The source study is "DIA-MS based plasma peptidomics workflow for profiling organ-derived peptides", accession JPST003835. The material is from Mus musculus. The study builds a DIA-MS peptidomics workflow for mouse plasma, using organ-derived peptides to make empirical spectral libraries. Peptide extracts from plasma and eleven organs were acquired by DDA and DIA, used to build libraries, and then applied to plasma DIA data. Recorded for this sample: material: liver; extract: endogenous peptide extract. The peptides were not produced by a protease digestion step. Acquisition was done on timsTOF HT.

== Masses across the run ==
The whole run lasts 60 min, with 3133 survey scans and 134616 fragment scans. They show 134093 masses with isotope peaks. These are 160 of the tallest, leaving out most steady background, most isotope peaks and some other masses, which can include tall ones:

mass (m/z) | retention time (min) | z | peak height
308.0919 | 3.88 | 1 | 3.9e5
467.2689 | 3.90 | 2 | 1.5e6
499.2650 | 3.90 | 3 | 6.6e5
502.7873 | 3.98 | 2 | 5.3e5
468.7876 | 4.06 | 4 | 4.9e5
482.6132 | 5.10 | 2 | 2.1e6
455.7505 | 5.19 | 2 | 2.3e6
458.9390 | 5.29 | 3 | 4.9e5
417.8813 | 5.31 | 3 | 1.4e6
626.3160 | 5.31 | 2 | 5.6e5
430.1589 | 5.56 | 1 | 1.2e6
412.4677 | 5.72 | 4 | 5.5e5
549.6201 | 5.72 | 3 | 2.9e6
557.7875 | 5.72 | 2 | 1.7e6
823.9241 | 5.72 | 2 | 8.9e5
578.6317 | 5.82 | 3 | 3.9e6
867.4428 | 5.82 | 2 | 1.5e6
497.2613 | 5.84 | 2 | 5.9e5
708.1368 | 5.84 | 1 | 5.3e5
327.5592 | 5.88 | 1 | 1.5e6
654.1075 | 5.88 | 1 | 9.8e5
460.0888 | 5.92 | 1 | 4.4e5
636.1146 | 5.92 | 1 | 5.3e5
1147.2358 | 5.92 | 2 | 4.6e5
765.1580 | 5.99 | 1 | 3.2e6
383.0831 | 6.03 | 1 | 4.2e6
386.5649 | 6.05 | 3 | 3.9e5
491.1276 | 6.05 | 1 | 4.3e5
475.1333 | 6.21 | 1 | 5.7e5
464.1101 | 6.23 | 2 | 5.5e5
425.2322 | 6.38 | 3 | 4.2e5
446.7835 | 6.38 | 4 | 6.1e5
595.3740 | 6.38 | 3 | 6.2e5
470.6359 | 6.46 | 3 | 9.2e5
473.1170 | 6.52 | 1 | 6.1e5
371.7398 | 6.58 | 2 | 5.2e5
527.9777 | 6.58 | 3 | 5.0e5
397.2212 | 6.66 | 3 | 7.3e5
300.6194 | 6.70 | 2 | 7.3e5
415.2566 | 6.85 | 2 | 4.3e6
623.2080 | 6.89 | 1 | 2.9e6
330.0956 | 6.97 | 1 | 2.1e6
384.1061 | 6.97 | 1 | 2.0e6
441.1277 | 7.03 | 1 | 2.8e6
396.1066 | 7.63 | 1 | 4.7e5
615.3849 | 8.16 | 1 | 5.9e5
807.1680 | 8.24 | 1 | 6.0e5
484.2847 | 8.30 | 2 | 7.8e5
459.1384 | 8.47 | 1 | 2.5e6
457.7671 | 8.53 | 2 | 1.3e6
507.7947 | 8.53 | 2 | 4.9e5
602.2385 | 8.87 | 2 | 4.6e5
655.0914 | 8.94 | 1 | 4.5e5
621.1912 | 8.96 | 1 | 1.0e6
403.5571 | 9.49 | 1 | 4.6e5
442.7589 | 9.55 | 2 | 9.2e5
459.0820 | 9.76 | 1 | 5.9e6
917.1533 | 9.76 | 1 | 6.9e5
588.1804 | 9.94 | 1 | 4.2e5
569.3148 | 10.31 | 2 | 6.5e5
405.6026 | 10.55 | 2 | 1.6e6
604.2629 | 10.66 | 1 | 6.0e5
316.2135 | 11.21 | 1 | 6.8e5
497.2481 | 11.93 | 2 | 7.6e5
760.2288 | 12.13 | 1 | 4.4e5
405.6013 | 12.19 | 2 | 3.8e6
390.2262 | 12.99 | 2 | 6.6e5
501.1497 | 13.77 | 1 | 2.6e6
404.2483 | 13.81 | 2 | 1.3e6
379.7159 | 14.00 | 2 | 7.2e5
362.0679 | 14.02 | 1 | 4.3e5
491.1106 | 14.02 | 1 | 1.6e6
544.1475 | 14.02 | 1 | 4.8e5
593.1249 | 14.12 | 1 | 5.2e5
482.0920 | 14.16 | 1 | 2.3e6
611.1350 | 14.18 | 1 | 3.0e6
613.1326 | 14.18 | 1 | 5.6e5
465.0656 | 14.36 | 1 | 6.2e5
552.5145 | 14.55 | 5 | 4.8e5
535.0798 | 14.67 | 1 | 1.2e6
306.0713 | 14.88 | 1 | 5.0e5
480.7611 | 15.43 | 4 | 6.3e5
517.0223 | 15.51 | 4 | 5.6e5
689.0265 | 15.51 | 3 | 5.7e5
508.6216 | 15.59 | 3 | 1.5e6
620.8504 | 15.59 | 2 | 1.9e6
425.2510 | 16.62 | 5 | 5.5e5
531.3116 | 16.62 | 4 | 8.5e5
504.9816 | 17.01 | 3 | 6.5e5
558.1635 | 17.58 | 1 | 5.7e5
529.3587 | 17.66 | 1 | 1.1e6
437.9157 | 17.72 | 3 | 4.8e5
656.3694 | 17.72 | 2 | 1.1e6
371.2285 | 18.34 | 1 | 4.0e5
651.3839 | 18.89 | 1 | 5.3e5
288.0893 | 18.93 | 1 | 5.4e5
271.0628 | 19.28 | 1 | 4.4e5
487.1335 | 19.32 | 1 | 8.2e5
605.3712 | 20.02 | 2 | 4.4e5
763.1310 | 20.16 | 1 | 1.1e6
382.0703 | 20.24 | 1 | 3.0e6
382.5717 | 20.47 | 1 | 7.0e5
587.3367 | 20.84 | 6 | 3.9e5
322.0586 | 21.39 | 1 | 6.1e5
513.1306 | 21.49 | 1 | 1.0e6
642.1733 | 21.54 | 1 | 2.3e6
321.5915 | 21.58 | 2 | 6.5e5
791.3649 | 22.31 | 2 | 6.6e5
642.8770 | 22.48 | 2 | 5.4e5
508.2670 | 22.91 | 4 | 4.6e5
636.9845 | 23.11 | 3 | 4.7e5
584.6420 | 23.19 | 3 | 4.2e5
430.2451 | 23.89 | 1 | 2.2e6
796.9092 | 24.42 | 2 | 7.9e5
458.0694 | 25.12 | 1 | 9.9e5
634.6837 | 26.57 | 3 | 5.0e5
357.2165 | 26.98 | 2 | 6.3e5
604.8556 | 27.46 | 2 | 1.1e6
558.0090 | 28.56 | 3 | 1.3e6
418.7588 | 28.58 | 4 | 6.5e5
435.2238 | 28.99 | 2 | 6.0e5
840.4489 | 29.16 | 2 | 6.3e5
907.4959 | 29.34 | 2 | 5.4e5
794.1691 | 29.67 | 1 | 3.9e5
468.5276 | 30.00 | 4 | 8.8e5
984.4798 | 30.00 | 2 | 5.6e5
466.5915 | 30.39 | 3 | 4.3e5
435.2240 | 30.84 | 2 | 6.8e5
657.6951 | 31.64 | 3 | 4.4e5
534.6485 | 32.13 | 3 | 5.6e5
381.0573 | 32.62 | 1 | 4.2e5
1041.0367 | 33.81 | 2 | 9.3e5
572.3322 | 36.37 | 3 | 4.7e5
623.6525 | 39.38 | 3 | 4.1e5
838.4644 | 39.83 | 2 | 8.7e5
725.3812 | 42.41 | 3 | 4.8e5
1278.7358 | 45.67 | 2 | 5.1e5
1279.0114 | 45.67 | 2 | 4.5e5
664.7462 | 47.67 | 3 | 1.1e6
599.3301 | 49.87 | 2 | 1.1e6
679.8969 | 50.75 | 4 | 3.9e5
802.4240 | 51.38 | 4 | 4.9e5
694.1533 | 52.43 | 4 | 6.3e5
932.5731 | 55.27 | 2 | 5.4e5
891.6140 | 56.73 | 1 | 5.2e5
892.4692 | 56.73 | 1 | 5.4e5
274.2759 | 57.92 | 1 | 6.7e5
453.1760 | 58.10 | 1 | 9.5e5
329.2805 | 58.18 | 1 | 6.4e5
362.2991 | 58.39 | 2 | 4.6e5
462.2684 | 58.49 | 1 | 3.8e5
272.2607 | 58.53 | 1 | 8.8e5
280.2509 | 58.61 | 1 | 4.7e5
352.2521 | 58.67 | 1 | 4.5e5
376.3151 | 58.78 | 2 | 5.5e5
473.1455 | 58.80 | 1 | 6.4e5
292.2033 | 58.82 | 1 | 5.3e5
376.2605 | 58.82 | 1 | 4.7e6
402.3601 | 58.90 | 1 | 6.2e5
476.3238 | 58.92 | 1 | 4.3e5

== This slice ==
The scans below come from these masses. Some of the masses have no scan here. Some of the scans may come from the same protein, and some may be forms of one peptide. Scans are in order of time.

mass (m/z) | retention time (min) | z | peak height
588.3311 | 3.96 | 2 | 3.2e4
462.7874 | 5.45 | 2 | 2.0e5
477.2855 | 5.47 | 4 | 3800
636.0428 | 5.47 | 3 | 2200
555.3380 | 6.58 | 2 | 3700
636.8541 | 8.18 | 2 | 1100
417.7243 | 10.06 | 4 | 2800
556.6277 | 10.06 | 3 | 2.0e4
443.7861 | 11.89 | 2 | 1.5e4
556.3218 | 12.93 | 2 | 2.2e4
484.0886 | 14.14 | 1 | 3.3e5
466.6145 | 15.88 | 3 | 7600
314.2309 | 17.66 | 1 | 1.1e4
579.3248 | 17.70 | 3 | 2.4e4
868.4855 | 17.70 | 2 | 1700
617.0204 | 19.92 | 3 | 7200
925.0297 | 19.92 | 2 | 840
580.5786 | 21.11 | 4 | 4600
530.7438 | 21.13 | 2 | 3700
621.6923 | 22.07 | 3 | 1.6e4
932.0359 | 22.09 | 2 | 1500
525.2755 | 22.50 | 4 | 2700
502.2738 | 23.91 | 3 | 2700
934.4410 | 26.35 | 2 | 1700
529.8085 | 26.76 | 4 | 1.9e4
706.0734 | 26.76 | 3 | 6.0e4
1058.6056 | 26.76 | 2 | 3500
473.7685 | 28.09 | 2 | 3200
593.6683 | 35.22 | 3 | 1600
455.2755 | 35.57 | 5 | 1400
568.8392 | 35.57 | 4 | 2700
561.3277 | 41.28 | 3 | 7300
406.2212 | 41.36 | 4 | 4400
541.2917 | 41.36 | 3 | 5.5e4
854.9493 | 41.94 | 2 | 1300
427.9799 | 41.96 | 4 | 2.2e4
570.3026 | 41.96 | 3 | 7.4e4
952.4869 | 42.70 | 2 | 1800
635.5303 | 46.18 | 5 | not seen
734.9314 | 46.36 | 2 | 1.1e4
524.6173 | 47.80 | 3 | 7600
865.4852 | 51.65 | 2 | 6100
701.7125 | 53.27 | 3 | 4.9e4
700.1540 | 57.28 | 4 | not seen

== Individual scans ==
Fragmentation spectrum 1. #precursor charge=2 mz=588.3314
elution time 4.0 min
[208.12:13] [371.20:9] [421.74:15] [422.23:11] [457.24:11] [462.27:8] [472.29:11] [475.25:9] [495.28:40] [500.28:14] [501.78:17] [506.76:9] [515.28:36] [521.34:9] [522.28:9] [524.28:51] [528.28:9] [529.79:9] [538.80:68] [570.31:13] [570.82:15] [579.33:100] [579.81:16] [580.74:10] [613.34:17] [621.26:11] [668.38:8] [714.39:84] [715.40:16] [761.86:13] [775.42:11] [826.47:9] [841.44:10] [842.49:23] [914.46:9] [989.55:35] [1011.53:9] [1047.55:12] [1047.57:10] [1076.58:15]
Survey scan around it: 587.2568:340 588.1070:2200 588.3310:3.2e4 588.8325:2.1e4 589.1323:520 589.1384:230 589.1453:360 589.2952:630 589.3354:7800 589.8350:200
Peak labels: y3 at 371.20 | y5 at 613.34 | y6 at 714.39 | y7 at 842.49 | y7++ at 421.74 | y8 at 989.55 | y8++ at 495.28 | y9 at 1076.58 | y9++ at 538.80 | b4 at 462.27 | b9++ at 515.28 | y9-H2O++ at 529.79 | b9-H2O at 1011.53 | b9-NH3++ at 506.76 | prec-H2O++ at 579.33 | KTNK internal at 472.29
Interpretation: VSFKTNKSHK - 0.99

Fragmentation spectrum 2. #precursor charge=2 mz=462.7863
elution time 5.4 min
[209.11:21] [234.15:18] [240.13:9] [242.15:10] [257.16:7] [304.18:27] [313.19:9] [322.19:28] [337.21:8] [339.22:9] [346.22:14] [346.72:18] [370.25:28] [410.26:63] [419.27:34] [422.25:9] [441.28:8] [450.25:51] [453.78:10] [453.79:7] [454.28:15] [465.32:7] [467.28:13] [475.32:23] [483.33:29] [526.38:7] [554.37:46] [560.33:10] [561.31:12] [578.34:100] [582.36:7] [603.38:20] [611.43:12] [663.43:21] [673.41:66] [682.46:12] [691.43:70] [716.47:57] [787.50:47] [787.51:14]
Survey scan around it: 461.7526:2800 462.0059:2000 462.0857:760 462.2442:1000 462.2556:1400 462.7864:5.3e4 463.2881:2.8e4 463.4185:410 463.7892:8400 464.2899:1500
Peak labels: y2 at 234.15 | y4 at 475.32 | y5 at 603.38 | y6 at 716.47 | y7 at 787.50 | b2 at 209.11 | b3 at 322.19 | b4 at 450.25 | b5 at 578.34 | b6 at 691.43 | b6++ at 346.22 | b7++ at 410.26 | b3-H2O at 304.18 | b5-H2O at 560.33 | b5-NH3 at 561.31 | b6-H2O at 673.41 | b6-H2O++ at 337.21 | a4 at 422.25 | a6 at 663.43 | prec-H2O++ at 453.78 | prec-NH3++ at 454.28 | LQ internal at 242.15 | QK internal at 257.16 | ALQ internal at 313.19 | LQK internal at 370.25 | ALQK internal at 441.28 | LQKI internal at 483.33
Interpretation: HALQKIKS - 0.99

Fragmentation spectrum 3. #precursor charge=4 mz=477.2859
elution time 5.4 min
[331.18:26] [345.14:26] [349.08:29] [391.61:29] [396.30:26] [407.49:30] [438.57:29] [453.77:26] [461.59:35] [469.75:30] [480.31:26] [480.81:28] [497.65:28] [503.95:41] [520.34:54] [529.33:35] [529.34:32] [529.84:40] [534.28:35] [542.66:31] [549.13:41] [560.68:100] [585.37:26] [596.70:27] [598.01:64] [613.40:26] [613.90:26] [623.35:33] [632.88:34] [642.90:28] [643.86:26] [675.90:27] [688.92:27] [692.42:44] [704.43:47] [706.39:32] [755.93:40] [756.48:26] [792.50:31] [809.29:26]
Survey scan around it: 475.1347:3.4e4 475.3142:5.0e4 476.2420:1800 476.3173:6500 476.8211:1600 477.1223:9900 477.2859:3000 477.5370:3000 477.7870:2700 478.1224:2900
Peak labels: y7 at 704.43 | y9++ at 480.81 | y10++ at 529.34 | y14++ at 692.42 | y15++ at 756.48 | y17+++ at 560.68 | y10-H2O++ at 520.34 | y10++ M+1 at 529.84
Interpretation: PEPAKSAPAPKKGSKKALT - 0.90

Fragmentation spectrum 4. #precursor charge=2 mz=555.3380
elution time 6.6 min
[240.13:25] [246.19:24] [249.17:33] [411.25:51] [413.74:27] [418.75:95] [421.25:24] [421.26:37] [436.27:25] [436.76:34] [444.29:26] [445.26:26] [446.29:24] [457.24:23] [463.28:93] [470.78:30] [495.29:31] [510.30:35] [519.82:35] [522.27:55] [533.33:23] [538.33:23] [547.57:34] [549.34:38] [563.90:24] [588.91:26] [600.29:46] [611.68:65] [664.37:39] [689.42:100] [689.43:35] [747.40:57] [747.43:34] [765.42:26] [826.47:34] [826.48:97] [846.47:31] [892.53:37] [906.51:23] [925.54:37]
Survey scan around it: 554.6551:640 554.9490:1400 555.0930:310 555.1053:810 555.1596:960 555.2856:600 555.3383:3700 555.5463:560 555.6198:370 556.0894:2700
Peak labels: y4 at 446.29 | y6 at 689.42 | y7 at 826.48 | y7++ at 413.74 | y8 at 925.54 | y8++ at 463.28 | y9++ at 519.82 | b4 at 421.26 | b5 at 549.34 | b6 at 664.37 | b7 at 765.42 | b7-H2O at 747.40 | b8-H2O at 846.47
Interpretation: ALVHKDTVVK - 0.99

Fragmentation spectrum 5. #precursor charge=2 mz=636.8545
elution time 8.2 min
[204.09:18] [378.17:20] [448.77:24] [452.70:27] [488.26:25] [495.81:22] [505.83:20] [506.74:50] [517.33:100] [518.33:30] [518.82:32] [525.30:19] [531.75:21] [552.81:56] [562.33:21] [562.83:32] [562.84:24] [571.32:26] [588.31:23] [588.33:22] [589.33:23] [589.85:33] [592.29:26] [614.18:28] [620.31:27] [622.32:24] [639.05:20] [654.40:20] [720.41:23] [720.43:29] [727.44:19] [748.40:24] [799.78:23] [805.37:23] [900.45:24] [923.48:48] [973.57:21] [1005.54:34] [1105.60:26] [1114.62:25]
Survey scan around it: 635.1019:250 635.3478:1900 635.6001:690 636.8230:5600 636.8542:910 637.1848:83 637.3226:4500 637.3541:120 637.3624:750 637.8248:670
Peak labels: y3 at 378.17 | y6 at 620.31 | y7 at 748.40 | y9 at 1005.54 | y10++ at 552.81 | y11++ at 588.33 | b5 at 525.30 | b11++ at 562.33 | y4-H2O at 488.26 | b10-H2O++ at 495.81 | b11++ M+1 at 562.84
Interpretation: PAVKEKGGKLDM - 0.99

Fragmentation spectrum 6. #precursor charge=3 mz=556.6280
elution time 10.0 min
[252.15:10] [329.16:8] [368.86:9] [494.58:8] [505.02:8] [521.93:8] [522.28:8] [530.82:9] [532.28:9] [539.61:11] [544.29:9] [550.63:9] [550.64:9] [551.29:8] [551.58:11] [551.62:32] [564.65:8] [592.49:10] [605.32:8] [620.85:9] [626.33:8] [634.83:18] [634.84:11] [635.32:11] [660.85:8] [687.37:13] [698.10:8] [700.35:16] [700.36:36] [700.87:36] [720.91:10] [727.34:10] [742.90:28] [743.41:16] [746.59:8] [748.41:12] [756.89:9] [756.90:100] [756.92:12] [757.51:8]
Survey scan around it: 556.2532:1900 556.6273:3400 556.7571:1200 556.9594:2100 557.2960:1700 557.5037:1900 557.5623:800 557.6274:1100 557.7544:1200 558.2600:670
Peak labels: y6 at 727.34 | b12++ at 634.84 | b13++ at 700.36 | b14++ at 756.90 | b12-NH3++ at 626.33 | prec-H2O+++ at 550.63 | b13++ M+1 at 700.87
Interpretation: AKGRVADRSPTEMLH - 0.90

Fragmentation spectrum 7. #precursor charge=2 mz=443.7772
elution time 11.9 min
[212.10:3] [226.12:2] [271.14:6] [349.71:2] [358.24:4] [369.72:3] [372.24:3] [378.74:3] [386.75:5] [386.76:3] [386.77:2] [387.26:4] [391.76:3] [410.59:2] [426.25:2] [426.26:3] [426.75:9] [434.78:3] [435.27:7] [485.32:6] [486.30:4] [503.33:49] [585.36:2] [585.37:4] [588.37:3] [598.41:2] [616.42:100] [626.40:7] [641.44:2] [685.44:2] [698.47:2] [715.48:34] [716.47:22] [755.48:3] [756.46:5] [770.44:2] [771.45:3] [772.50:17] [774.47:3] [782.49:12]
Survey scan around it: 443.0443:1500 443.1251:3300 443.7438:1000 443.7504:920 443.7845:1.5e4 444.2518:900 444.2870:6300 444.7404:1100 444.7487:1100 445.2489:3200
Peak labels: y4 at 503.33 | y5 at 616.42 | y6 at 715.48 | y6++ at 358.24 | y7 at 772.50 | y7++ at 386.75 | b3 at 271.14 | y4-H2O at 485.32 | y4-NH3 at 486.30 | y5-H2O at 598.41 | y7-NH3 at 755.48 | prec-H2O++ at 434.78 | prec-NH3++ at 435.27 | SRK internal at 372.24
Interpretation: NGVLSRKL - 0.99

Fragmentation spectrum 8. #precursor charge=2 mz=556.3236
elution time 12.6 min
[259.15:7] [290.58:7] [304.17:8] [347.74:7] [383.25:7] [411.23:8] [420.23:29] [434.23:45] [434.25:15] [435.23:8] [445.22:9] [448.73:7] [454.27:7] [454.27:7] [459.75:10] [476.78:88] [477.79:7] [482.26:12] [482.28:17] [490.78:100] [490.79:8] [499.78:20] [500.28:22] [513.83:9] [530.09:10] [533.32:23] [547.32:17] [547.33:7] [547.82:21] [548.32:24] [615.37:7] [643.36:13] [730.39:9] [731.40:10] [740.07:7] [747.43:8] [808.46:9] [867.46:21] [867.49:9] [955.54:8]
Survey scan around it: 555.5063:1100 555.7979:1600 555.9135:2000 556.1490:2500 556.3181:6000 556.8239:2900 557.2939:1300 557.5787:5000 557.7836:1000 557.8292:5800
Peak labels: y7 at 808.46 | y8 at 955.54 | b2 at 304.17 | b5 at 643.36 | b6 at 730.39 | b7 at 867.46 | b7++ at 434.23 | b8++ at 490.78 | b8-NH3++ at 482.26 | a5 at 615.37 | prec-H2O++ at 547.32 | prec-NH3++ at 547.82 | prec-NH3++ M+1 at 548.32
Interpretation: RFPNKSHLI - 0.99

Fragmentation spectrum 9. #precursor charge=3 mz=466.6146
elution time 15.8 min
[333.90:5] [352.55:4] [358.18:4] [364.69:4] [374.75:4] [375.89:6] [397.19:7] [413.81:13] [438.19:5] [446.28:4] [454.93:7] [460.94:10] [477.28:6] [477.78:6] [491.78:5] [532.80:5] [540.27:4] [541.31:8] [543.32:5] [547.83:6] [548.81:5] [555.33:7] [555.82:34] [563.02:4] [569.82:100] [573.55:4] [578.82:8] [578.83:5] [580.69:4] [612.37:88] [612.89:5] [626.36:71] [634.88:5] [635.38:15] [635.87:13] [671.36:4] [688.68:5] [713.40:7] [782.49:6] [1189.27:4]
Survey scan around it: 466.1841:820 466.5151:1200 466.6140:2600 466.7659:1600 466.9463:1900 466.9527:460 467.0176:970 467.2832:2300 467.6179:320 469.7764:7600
Peak labels: y9++ at 543.32 | b5 at 555.33 | b8++ at 477.28 | b9++ at 541.31 | b10++ at 569.82 | b11++ at 626.36 | y6-NH3 at 713.40 | y10-H2O++ at 612.37 | b9-NH3++ at 532.80 | prec-NH3+++ at 460.94 | b8++ M+1 at 477.78
Interpretation: GVREIIREQGLK - 0.95

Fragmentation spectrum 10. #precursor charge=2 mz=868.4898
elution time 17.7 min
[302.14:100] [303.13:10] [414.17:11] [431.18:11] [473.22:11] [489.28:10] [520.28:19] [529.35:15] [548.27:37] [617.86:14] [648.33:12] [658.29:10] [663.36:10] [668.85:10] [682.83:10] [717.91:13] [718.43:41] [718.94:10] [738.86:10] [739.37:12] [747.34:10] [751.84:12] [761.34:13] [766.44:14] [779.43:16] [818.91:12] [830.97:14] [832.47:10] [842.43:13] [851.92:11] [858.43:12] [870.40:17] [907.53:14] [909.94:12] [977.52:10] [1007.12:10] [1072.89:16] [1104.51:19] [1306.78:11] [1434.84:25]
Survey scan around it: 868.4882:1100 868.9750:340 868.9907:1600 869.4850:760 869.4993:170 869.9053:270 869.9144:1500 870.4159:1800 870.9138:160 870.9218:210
Peak labels: y3 at 302.14 | y4 at 431.18 | b7 at 779.43 | b8 at 907.53 | b13 at 1434.84 | b13++ at 717.91 | b14++ at 766.44 | b15++ at 830.97 | y10-NH3++ at 520.28 | b9-NH3 at 977.52 | b9-NH3++ at 489.28
Interpretation: VHKDTVVKSVIVEPEG - 0.90

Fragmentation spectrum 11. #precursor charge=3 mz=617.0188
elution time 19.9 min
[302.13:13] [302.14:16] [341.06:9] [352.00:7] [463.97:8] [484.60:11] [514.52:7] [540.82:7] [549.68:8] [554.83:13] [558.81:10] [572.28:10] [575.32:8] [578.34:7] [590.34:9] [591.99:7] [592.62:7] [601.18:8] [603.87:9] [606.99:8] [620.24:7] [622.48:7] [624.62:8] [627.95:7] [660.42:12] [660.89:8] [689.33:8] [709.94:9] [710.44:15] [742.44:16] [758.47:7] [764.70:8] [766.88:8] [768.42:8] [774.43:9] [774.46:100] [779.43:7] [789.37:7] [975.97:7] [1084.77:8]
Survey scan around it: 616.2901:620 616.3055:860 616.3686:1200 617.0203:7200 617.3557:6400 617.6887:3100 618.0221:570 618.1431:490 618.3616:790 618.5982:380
Peak labels: y3 at 302.13 | y11++ at 578.34 | b11++ at 603.87 | b12++ at 660.42 | b13++ at 709.94 | b14++ at 774.46 | b5-H2O at 575.32 | b13++ M+1 at 710.44
Interpretation: LVHKDTVVKSVIVEPEG - 0.90

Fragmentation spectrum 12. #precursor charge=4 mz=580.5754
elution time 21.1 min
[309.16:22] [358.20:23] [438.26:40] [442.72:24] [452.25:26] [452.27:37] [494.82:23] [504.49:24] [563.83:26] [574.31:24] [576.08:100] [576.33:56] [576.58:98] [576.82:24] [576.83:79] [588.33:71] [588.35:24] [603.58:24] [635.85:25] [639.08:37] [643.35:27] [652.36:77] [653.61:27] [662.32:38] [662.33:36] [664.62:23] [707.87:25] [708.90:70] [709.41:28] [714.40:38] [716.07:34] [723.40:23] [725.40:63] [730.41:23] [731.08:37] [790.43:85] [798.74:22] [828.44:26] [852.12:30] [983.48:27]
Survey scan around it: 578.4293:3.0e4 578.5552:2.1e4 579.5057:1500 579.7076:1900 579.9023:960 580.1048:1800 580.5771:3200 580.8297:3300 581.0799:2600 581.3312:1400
Peak labels: y6 at 714.40 | y10++ at 588.33 | y11++ at 652.36 | y12++ at 708.90 | b6 at 662.32 | b7 at 790.43 | b8++ at 452.25 | y11-H2O++ at 643.35 | b10-H2O++ at 563.83 | b13-H2O++ at 730.41 | prec-H2O++++ at 576.08 | prec-NH3++++ at 576.33 | prec-NH3++++ M+1 at 576.58 | prec-NH3++++ M+2 at 576.83
Interpretation: GYRLGDKILQVSFKTNKSHK - 0.90

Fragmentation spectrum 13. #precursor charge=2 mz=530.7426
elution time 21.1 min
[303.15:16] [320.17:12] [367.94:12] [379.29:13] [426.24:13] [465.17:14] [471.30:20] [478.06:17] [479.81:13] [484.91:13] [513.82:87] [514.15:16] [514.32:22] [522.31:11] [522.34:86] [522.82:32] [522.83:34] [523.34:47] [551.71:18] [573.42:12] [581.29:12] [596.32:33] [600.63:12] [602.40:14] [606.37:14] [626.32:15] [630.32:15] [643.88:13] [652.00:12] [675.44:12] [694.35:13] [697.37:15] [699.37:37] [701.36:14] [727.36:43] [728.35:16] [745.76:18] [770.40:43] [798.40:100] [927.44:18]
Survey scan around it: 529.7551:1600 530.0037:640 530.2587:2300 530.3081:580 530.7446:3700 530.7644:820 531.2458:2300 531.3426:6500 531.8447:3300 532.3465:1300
Peak labels: y4 at 465.17 | b2 at 320.17 | b4 at 596.32 | b5 at 727.36 | b6 at 798.40 | b7 at 927.44 | b2-NH3 at 303.15 | a5 at 699.37 | a6 at 770.40
Interpretation: YRLYMAED - 0.90

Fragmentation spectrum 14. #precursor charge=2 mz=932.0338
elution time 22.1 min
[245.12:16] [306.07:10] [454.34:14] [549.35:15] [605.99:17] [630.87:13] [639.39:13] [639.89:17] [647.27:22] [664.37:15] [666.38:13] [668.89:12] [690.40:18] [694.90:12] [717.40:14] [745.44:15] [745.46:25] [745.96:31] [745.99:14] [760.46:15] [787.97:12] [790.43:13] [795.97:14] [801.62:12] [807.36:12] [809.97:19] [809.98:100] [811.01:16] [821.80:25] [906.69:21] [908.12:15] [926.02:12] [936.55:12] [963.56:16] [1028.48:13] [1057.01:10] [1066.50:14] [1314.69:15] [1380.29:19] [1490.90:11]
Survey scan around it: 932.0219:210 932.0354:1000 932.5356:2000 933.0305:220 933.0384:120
Relative to scan 4, this peptide measures about 753.39 Da heavier. The peaks in common include scan 4's b5 and b6. Moved by the same mass, divided by the ion's charge: that scan's y7++ to 790.43 (y14++ here).
Peak labels: y12 at 1314.69 | y14++ at 790.43 | b5 at 549.35 | b6 at 664.37 | b9 at 963.56 | b12++ at 639.39 | b14++ at 745.46 | b15++ at 809.98 | b12-NH3++ at 630.87 | b12++ M+1 at 639.89 | b14++ M+1 at 745.96
Interpretation: ALVHKDTVVKSVIVEPE - 0.90

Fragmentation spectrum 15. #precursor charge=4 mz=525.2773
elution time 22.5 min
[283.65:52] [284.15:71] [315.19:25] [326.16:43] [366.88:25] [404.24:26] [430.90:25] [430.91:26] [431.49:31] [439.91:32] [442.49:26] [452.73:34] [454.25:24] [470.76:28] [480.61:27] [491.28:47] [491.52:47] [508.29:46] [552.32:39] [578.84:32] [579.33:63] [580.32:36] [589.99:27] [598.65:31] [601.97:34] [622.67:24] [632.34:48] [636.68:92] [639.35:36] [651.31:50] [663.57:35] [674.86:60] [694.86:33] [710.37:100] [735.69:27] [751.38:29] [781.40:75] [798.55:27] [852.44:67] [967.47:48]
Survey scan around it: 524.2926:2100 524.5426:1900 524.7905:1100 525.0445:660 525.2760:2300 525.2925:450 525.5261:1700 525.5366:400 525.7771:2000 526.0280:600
Peak labels: y4 at 508.29 | y5 at 579.33 | y6 at 710.37 | y7 at 781.40 | y8 at 852.44 | y9 at 967.47 | y13++ at 674.86 | b5 at 651.31 | b5++ at 326.16 | b8++ at 452.73 | b12+++ at 439.91 | b13++ at 694.86 | b17+++ at 601.97 | b14-H2O++ at 751.38
Interpretation: RNWHGVPGKVDAAMAGRIY - 0.99

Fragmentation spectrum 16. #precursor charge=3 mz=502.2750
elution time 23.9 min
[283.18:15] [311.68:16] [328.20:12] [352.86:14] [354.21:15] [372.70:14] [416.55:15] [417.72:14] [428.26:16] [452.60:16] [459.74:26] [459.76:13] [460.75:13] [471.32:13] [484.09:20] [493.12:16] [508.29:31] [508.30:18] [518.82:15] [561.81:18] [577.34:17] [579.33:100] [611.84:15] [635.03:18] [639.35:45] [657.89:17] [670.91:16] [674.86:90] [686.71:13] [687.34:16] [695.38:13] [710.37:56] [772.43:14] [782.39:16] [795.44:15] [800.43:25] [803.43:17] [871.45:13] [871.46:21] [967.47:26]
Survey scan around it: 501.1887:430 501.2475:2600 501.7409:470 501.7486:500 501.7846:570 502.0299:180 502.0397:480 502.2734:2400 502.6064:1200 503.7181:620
Against scan 15, this peptide measures about 593.28 Da lighter. Recurring here: that scan's y4, y5, y6, y9 and y13++.
Peak labels: y4 at 508.29 | y5 at 579.33 | y6 at 710.37 | y9 at 967.47 | y13++ at 674.86 | b9 at 795.44 | PGK internal at 283.18
Interpretation: GVPGKVDAAMAGRIY - 0.90

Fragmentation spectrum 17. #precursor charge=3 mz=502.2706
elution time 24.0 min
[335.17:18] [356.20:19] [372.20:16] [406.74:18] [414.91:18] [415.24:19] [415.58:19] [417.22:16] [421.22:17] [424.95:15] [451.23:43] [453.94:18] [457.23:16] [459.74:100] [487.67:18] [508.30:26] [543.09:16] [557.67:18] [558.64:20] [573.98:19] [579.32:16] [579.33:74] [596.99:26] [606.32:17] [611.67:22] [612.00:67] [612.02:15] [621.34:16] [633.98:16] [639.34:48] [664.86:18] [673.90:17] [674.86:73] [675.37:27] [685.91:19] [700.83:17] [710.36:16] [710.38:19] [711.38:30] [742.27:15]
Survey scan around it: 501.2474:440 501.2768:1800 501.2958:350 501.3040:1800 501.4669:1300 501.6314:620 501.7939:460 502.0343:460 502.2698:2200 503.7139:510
The same precursor as scan 16 and at about the same time. Recurring here: scan 16's y4, y5, y6 and y13++.
Peak labels: y4 at 508.30 | y5 at 579.33 | y6 at 710.36 | y13++ at 674.86
Interpretation: GVPGKVDAAMAGRIY - 0.90

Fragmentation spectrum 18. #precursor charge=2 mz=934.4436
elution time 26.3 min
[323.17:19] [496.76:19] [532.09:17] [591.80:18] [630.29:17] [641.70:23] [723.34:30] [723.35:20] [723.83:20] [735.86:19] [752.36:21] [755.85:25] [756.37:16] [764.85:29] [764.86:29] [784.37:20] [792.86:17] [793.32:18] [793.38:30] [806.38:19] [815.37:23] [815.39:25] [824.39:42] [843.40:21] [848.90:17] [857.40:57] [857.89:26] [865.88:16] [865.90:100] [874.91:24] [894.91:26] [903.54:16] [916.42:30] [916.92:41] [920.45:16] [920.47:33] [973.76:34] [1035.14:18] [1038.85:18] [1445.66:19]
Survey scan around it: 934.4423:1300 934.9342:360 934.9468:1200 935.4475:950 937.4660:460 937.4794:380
Peak labels: b8 at 920.47 | b13 at 1445.66 | b13++ at 723.34 | b15++ at 824.39 | b16++ at 874.91 | b14-H2O++ at 764.86 | b15-H2O++ at 815.39 | b16-H2O++ at 865.90
Interpretation: PAHMLQEISSSYTTTTT - 0.90

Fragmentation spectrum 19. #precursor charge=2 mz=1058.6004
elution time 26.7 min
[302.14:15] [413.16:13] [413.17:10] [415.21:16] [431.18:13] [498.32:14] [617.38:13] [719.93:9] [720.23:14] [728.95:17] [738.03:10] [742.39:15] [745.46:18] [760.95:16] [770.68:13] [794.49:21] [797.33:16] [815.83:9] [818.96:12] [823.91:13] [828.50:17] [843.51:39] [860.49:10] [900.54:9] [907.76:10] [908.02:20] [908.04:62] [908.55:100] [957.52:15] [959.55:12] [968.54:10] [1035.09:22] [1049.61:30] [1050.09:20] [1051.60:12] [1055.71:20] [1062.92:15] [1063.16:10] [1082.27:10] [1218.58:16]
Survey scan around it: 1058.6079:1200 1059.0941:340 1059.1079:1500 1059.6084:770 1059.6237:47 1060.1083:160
Against scan 11, the neutral mass is about 267.15 Da heavier. Shared peaks include scan 11's y3. Shifted by that mass, divided by the ion's charge: that scan's b13++ to 843.51 (b16++ here), b14++ to 908.04 (b17++ here).
Peak labels: y3 at 302.14 | y4 at 431.18 | y7 at 742.39 | y9 at 957.52 | y15++ at 818.96 | b6 at 617.38 | b7 at 745.46 | b8 at 860.49 | b16++ at 843.51 | b17++ at 908.04 | y4-H2O at 413.17 | prec-H2O++ at 1049.61 | prec-NH3++ at 1050.09 | b17++ M+1 at 908.55
Interpretation: VPALVHKDTVVKSVIVEPEG - 0.90

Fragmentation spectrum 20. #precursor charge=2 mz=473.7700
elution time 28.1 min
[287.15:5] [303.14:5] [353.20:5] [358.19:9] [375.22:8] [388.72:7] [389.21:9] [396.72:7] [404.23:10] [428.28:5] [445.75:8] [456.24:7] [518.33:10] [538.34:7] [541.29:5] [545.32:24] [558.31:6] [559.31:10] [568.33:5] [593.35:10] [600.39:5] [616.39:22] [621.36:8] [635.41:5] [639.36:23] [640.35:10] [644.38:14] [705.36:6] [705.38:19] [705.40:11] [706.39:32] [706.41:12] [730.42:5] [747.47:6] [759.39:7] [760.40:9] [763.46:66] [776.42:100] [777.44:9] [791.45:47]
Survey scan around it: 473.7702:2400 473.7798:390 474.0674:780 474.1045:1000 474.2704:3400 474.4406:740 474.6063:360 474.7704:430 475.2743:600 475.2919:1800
Peak labels: y2 at 303.14 | y4 at 558.31 | y5 at 705.38 | y5++ at 353.20 | y6 at 776.42 | y6++ at 388.72 | b4 at 389.21 | b5 at 545.32 | b6 at 644.38 | b7 at 791.45 | y4-NH3 at 541.29 | y6-NH3 at 759.39 | a6 at 616.39 | a7 at 763.46 | AFR internal at 375.22
Interpretation: GLAFRVFH - 0.99

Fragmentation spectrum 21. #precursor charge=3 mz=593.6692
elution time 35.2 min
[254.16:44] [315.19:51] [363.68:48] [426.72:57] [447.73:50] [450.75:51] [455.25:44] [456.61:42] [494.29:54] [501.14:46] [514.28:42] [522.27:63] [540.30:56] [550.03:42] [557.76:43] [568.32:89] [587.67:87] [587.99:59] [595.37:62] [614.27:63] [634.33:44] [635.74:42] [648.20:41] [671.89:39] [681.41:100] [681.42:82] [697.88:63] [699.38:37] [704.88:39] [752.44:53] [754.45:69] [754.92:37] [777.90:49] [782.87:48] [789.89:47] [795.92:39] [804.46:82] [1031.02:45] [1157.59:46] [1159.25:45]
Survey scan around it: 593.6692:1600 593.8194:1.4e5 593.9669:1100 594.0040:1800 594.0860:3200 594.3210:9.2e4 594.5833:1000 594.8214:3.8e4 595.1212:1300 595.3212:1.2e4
Peak labels: y4 at 568.32 | y5 at 681.41 | y6 at 752.44 | y12++ at 697.88 | b10++ at 514.28 | prec-H2O+++ at 587.67 | prec-NH3+++ at 587.99
Interpretation: ATVLKQGSNQAIRFFV - 0.90

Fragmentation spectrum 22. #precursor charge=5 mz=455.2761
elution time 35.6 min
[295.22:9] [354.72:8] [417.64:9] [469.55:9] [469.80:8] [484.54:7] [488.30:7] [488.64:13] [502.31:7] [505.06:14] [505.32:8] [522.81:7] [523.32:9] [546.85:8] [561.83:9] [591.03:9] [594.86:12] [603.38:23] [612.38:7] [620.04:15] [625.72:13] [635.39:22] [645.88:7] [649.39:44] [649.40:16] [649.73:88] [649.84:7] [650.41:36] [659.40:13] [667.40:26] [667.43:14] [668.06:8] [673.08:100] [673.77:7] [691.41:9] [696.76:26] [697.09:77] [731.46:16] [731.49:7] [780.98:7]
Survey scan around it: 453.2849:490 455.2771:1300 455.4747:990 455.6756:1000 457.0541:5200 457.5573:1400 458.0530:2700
Peak labels: y10++ at 603.38 | y11++ at 667.43 | y13++ at 731.46 | y14++ at 780.98 | y17+++ at 625.72 | y18+++ at 649.39 | y19+++ at 673.08 | y20+++ at 696.76 | y10-NH3++ at 594.86 | y18+++ M+1 at 649.73
Interpretation: [+42.0106]-AAAAASRAVGAKLGLREIRVHL - 0.90

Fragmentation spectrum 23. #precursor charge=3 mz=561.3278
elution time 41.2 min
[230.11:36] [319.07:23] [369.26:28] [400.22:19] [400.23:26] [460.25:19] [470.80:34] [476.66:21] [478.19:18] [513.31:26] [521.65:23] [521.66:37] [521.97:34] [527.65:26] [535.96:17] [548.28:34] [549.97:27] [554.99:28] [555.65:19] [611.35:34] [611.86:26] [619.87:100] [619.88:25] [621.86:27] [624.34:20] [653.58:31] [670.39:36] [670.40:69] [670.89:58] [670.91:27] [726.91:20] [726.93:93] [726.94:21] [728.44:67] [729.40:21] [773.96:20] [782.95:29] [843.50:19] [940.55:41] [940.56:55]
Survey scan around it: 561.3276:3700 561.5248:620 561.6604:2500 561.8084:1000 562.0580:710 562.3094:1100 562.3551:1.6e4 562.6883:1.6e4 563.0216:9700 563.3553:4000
Peak labels: y7 at 843.50 | y8 at 940.56 | y11++ at 619.87 | y12++ at 670.39 | y13++ at 726.93 | y14+++ at 527.65 | b2 at 230.11 | y11-NH3++ at 611.35 | prec-NH3+++ at 555.65 | QLTG internal at 400.22 | PFSK internal at 460.25 | y12++ M+1 at 670.89
Interpretation: TQLTGQLPFSKVLLH - 0.90

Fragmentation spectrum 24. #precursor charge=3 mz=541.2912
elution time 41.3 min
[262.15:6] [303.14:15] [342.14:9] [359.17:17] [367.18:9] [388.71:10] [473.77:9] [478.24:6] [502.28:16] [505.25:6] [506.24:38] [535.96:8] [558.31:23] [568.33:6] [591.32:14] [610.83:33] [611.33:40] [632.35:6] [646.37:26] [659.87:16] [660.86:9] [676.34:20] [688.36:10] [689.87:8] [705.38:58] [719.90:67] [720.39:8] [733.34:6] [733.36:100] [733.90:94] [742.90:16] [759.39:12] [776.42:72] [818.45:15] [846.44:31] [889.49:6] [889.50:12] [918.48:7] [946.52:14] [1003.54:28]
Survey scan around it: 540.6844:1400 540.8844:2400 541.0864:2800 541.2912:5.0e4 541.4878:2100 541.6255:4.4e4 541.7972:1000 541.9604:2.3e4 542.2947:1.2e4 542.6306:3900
Relative to scan 20, this peptide measures about 675.33 Da heavier. Recurring here: scan 20's y2, y4, y5, y6 and y6++.
Peak labels: y2 at 303.14 | y4 at 558.31 | y5 at 705.38 | y6 at 776.42 | y6++ at 388.71 | y7 at 889.50 | y8 at 946.52 | y8++ at 473.77 | y9 at 1003.54 | y9++ at 502.28 | y11++ at 632.35 | y12++ at 689.87 | b3 at 359.17 | b4 at 506.24 | b6 at 676.34 | b7 at 733.36 | b7++ at 367.18 | b8 at 846.44 | b11++ at 610.83 | b13++ at 733.90 | y5-NH3 at 688.36 | y6-NH3 at 759.39 | b3-NH3 at 342.14 | a4 at 478.24 | a8 at 818.45 | b11++ M+1 at 611.33
Interpretation: SRDFLGGLAFRVFH - 0.99

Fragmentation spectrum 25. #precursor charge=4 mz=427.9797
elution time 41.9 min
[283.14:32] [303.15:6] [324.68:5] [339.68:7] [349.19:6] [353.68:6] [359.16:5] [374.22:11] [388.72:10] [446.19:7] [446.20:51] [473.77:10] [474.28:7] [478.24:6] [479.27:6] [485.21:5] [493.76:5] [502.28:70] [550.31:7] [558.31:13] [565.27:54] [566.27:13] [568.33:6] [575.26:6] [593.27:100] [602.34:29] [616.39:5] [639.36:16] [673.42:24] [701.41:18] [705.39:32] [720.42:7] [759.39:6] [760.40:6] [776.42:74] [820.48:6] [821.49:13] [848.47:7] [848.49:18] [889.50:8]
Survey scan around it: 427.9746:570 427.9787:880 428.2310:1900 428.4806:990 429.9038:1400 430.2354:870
Compared with scan 24, this peptide measures about 87.04 Da heavier. Recurring here: that scan's y2, y4, y5, y6, y6++, y7, y8++ and y9++. Shifted by that mass: scan 24's b3 to 446.20 (b4 here), b4 to 593.27 (b5 here).
Peak labels: y2 at 303.15 | y4 at 558.31 | y5 at 705.39 | y6 at 776.42 | y6++ at 388.72 | y7 at 889.50 | y8++ at 473.77 | y9++ at 502.28 | b4 at 446.20 | b5 at 593.27 | b6++ at 353.68 | y6-NH3 at 759.39 | y10-NH3++ at 550.31 | b5-H2O at 575.26 | a5 at 565.27 | SRD internal at 359.16 | AFRV internal at 474.28
Interpretation: SSRDFLGGLAFRVFH - 0.99

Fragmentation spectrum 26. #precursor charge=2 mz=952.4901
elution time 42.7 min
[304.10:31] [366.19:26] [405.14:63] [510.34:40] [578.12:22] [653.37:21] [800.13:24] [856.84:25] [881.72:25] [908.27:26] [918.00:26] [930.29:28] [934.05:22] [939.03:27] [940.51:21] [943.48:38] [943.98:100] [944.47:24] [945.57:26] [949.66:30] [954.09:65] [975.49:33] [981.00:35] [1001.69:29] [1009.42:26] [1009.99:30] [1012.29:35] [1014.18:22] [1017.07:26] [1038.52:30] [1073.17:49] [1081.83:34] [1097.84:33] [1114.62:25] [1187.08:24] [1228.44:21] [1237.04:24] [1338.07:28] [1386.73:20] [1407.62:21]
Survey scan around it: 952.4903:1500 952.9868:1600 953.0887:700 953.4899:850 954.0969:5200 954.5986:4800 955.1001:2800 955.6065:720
Peak labels: y4 at 510.34 | y13 at 1386.73 | b2 at 304.10 | b3 at 405.14 | prec-H2O++ at 943.48 | prec-NH3++ at 943.98
Interpretation: [+42.0106]-M[+15.9949]NTLSEGNGTFAIHLLK - 0.90

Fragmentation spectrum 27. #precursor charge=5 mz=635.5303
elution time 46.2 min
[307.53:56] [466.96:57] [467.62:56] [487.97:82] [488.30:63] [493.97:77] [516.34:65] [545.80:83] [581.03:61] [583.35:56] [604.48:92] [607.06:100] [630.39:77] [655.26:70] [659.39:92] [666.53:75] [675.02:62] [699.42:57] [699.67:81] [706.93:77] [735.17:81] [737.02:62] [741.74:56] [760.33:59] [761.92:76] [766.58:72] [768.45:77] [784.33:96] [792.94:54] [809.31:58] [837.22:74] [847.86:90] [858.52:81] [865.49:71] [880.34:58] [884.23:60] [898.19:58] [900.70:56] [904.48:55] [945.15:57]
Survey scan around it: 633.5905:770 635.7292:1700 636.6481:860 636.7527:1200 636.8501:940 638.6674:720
Peak labels: -
Interpretation: no confident match

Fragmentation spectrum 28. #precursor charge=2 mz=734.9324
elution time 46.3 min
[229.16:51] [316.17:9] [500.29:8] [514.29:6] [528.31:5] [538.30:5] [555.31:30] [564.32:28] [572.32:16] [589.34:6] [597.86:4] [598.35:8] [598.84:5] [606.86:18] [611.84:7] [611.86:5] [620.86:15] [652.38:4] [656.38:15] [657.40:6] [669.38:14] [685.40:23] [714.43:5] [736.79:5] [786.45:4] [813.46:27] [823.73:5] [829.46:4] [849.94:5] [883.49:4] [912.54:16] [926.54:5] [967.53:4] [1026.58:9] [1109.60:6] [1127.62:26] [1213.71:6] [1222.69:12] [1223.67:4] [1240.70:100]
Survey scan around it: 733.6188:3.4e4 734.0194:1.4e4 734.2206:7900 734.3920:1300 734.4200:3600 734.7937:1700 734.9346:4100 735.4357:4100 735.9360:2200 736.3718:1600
Peak labels: y2 at 229.16 | b6 at 572.32 | b7 at 685.40 | b8 at 813.46 | b9 at 912.54 | b10 at 1026.58 | b11 at 1127.62 | b11++ at 564.32 | b12 at 1240.70 | b12++ at 620.86 | b13++ at 669.38 | b11-H2O at 1109.60 | b11-H2O++ at 555.31 | b12-H2O at 1222.69 | b12-NH3 at 1223.67 | b12-H2O++ at 611.84 | APF internal at 316.17 | PFALQV internal at 656.38
Interpretation: GKAPFALQVNTLPL - 0.99

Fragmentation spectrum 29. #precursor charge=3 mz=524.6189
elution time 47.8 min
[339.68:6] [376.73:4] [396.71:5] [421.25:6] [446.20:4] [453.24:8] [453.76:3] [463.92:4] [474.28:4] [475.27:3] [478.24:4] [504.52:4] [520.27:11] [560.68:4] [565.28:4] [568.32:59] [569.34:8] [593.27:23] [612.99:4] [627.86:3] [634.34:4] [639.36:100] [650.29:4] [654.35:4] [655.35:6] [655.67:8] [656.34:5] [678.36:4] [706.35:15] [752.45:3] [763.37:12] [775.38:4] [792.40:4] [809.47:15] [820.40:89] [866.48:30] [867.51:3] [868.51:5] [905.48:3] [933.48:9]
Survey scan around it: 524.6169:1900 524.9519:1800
Against scan 25, the neutral mass is about 137.05 Da lighter. Recurring here: that scan's b4 and b5. Moved by the same mass: that scan's y4 to 421.25 (y3 here), y5 to 568.32 (y4 here), y6 to 639.36 (y5 here), y7 to 752.45 (y6 here).
Peak labels: y3 at 421.25 | y4 at 568.32 | y5 at 639.36 | y6 at 752.45 | y6++ at 376.73 | y7 at 809.47 | y8 at 866.48 | b4 at 446.20 | b5 at 593.27 | b6 at 706.35 | b7 at 763.37 | b8 at 820.40 | b9 at 933.48 | b12++ at 654.35 | a6 at 678.36 | a8 at 792.40 | a9 at 905.48 | AFRV internal at 474.28
Interpretation: SSRDFLGGLAFRVF - 0.99

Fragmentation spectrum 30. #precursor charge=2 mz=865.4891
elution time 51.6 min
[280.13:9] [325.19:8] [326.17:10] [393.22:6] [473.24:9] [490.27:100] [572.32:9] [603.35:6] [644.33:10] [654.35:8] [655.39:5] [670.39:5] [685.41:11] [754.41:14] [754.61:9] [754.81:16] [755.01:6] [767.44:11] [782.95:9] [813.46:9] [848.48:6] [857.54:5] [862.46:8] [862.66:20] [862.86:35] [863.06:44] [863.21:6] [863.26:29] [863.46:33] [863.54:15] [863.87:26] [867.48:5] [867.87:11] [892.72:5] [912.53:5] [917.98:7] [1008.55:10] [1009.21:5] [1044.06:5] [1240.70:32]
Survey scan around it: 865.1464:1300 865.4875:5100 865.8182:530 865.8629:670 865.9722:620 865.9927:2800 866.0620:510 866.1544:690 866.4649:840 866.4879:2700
Against scan 28, this peptide measures about 261.11 Da heavier. The peaks in common include that scan's b6, b7, b8, b9 and b12. Shifted by that mass: that scan's y2 to 490.27 (y4 here).
Peak labels: y2 at 280.13 | y3 at 393.22 | y4 at 490.27 | y5 at 603.35 | b6 at 572.32 | b7 at 685.41 | b8 at 813.46 | b9 at 912.53 | b12 at 1240.70 | b15++ at 782.95 | y4-NH3 at 473.24 | b10-H2O at 1008.55 | PLN internal at 325.19
Interpretation: GKAPFALQVNTLPLNF - 0.99

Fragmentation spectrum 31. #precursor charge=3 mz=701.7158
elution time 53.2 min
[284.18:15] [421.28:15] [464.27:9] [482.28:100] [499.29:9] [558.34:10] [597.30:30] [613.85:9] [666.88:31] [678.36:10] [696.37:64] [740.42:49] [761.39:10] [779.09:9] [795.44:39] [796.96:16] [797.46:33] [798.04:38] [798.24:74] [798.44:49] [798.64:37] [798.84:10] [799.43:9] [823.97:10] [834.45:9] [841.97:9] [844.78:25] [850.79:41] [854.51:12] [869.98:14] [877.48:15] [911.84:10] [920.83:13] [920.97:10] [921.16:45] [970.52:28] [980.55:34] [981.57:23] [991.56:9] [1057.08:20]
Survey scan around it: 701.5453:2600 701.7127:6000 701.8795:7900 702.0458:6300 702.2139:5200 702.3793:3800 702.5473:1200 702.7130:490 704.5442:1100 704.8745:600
Peak labels: -
Interpretation: unidentified

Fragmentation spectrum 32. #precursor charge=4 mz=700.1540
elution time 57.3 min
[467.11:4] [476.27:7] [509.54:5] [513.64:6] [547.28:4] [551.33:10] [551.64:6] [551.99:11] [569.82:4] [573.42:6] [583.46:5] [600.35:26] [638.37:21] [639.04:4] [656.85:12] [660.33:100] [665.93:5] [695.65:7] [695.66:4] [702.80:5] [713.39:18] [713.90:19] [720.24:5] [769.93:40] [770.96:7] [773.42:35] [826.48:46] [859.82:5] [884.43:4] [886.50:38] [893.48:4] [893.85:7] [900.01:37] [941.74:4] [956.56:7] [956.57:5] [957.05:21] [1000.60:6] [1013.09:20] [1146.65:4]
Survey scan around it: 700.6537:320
Peak labels: y6 at 660.33 | y7 at 773.42 | y8 at 886.50 | y10 at 1146.65 | b11++ at 656.85 | b12++ at 713.39 | b13++ at 769.93 | b14++ at 826.48 | b14+++ at 551.33 | b15++ at 900.01 | b15+++ at 600.35 | b16++ at 956.56 | b17++ at 1013.09 | b22+++ at 859.82 | prec-H2O++++ at 695.65
Interpretation: MRRNQLPTPAFLLLFLLLPRDATT - 0.90

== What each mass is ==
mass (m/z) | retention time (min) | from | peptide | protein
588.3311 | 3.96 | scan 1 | VSFKTNKSHK | Elavl1
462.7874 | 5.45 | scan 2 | HALQKIKS | Pah
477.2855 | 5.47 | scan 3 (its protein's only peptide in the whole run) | PEPAKSAPAPKKGSKKALT | H2bc9 (rests on one peptide)
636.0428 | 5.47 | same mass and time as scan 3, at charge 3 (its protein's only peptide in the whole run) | PEPAKSAPAPKKGSKKALT | H2bc9 (rests on one peptide)
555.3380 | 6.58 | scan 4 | ALVHKDTVVK | Pzp
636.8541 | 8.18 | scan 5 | PAVKEKGGKLDM | Scd1 (or a close relative)
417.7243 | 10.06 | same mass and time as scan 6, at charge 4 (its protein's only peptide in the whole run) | AKGRVADRSPTEMLH | Tmem41b (rests on one peptide)
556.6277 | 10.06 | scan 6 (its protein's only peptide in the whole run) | AKGRVADRSPTEMLH | Tmem41b (rests on one peptide)
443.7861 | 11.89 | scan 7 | NGVLSRKL | Pah
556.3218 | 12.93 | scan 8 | RFPNKSHLI | Chchd1
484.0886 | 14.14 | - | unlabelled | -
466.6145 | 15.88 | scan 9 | GVREIIREQGLK | Slc25a1
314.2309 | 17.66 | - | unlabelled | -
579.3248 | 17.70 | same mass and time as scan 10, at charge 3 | VHKDTVVKSVIVEPEG | Pzp
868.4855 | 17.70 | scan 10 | VHKDTVVKSVIVEPEG | Pzp
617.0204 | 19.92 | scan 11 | LVHKDTVVKSVIVEPEG | Pzp
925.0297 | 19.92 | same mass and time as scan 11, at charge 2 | LVHKDTVVKSVIVEPEG | Pzp
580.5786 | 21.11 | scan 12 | GYRLGDKILQVSFKTNKSHK | Elavl1
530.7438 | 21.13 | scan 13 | YRLYMAED | Cyb5a
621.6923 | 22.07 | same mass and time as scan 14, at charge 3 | ALVHKDTVVKSVIVEPE | Pzp
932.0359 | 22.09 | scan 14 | ALVHKDTVVKSVIVEPE | Pzp
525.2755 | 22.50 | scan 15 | RNWHGVPGKVDAAMAGRIY | Vtn
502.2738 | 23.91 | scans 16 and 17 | GVPGKVDAAMAGRIY | Vtn
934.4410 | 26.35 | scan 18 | PAHMLQEISSSYTTTTT | Scd1
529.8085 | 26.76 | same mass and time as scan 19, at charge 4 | VPALVHKDTVVKSVIVEPEG | Pzp
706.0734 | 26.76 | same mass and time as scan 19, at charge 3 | VPALVHKDTVVKSVIVEPEG | Pzp
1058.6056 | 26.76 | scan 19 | VPALVHKDTVVKSVIVEPEG | Pzp
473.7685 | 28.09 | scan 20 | GLAFRVFH | Pah (or a close relative)
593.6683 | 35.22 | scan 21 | ATVLKQGSNQAIRFFV | Slc25a1
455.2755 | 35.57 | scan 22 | [+42.0106]-AAAAASRAVGAKLGLREIRVHL | Ndufa2
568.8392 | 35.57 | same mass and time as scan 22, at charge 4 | [+42.0106]-AAAAASRAVGAKLGLREIRVHL | Ndufa2
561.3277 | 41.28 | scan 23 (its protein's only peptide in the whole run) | TQLTGQLPFSKVLLH | Vars2 (rests on one peptide)
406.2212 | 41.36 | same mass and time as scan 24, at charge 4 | SRDFLGGLAFRVFH | Pah
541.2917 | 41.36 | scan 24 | SRDFLGGLAFRVFH | Pah
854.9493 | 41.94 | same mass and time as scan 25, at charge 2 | SSRDFLGGLAFRVFH | Pah
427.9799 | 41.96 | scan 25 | SSRDFLGGLAFRVFH | Pah
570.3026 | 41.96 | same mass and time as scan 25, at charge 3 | SSRDFLGGLAFRVFH | Pah
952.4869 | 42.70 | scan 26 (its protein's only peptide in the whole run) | [+42.0106]-M[+15.9949]NTLSEGNGTFAIHLLK | Serpinb9 (rests on one peptide)
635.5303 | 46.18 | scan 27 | unlabelled | -
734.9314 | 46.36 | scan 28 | GKAPFALQVNTLPL | Pzp
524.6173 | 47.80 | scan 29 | SSRDFLGGLAFRVF | Pah
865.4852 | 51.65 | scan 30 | GKAPFALQVNTLPLNF | Pzp
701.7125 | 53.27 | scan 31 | unlabelled | -
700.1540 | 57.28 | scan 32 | MRRNQLPTPAFLLLFLLLPRDATT | Pzp

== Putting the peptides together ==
- Scans 1 and 12: 2 peptides of ELAV-like protein 1 (Elavl1, P70372). These scans cover residues 307-326 of its 326 residues.
- Scans 2, 7, 20, 24, 25 and 29: 6 peptides of Phenylalanine-4-hydroxylase (Pah, P16331). These scans cover residues 8-15, 250-264 and 446-453 of its 453 residues. 1 of the peptides could also come from a close relative.
- Scans 4, 10, 11, 14, 19, 28, 30 and 32: 8 peptides of Pregnancy zone protein (Pzp, Q61838). These scans cover residues 1-24, 902-921 and 1356-1371 of its 1495 residues.
- Scans 5 and 18: 2 peptides of Acyl-CoA desaturase 1 (Scd1, P13516). These scans cover residues 2-18 and 187-198 of its 355 residues. 1 of the peptides could also come from a close relative.
- Scans 9 and 21: 2 peptides of Tricarboxylate transport protein, mitochondrial (Slc25a1, Q8JZU2). These scans cover residues 167-178 and 186-201 of its 311 residues.
- Scans 15, 16 and 17: 2 peptides of Vitronectin (Vtn, P29788). These scans cover residues 336-354 of its 478 residues.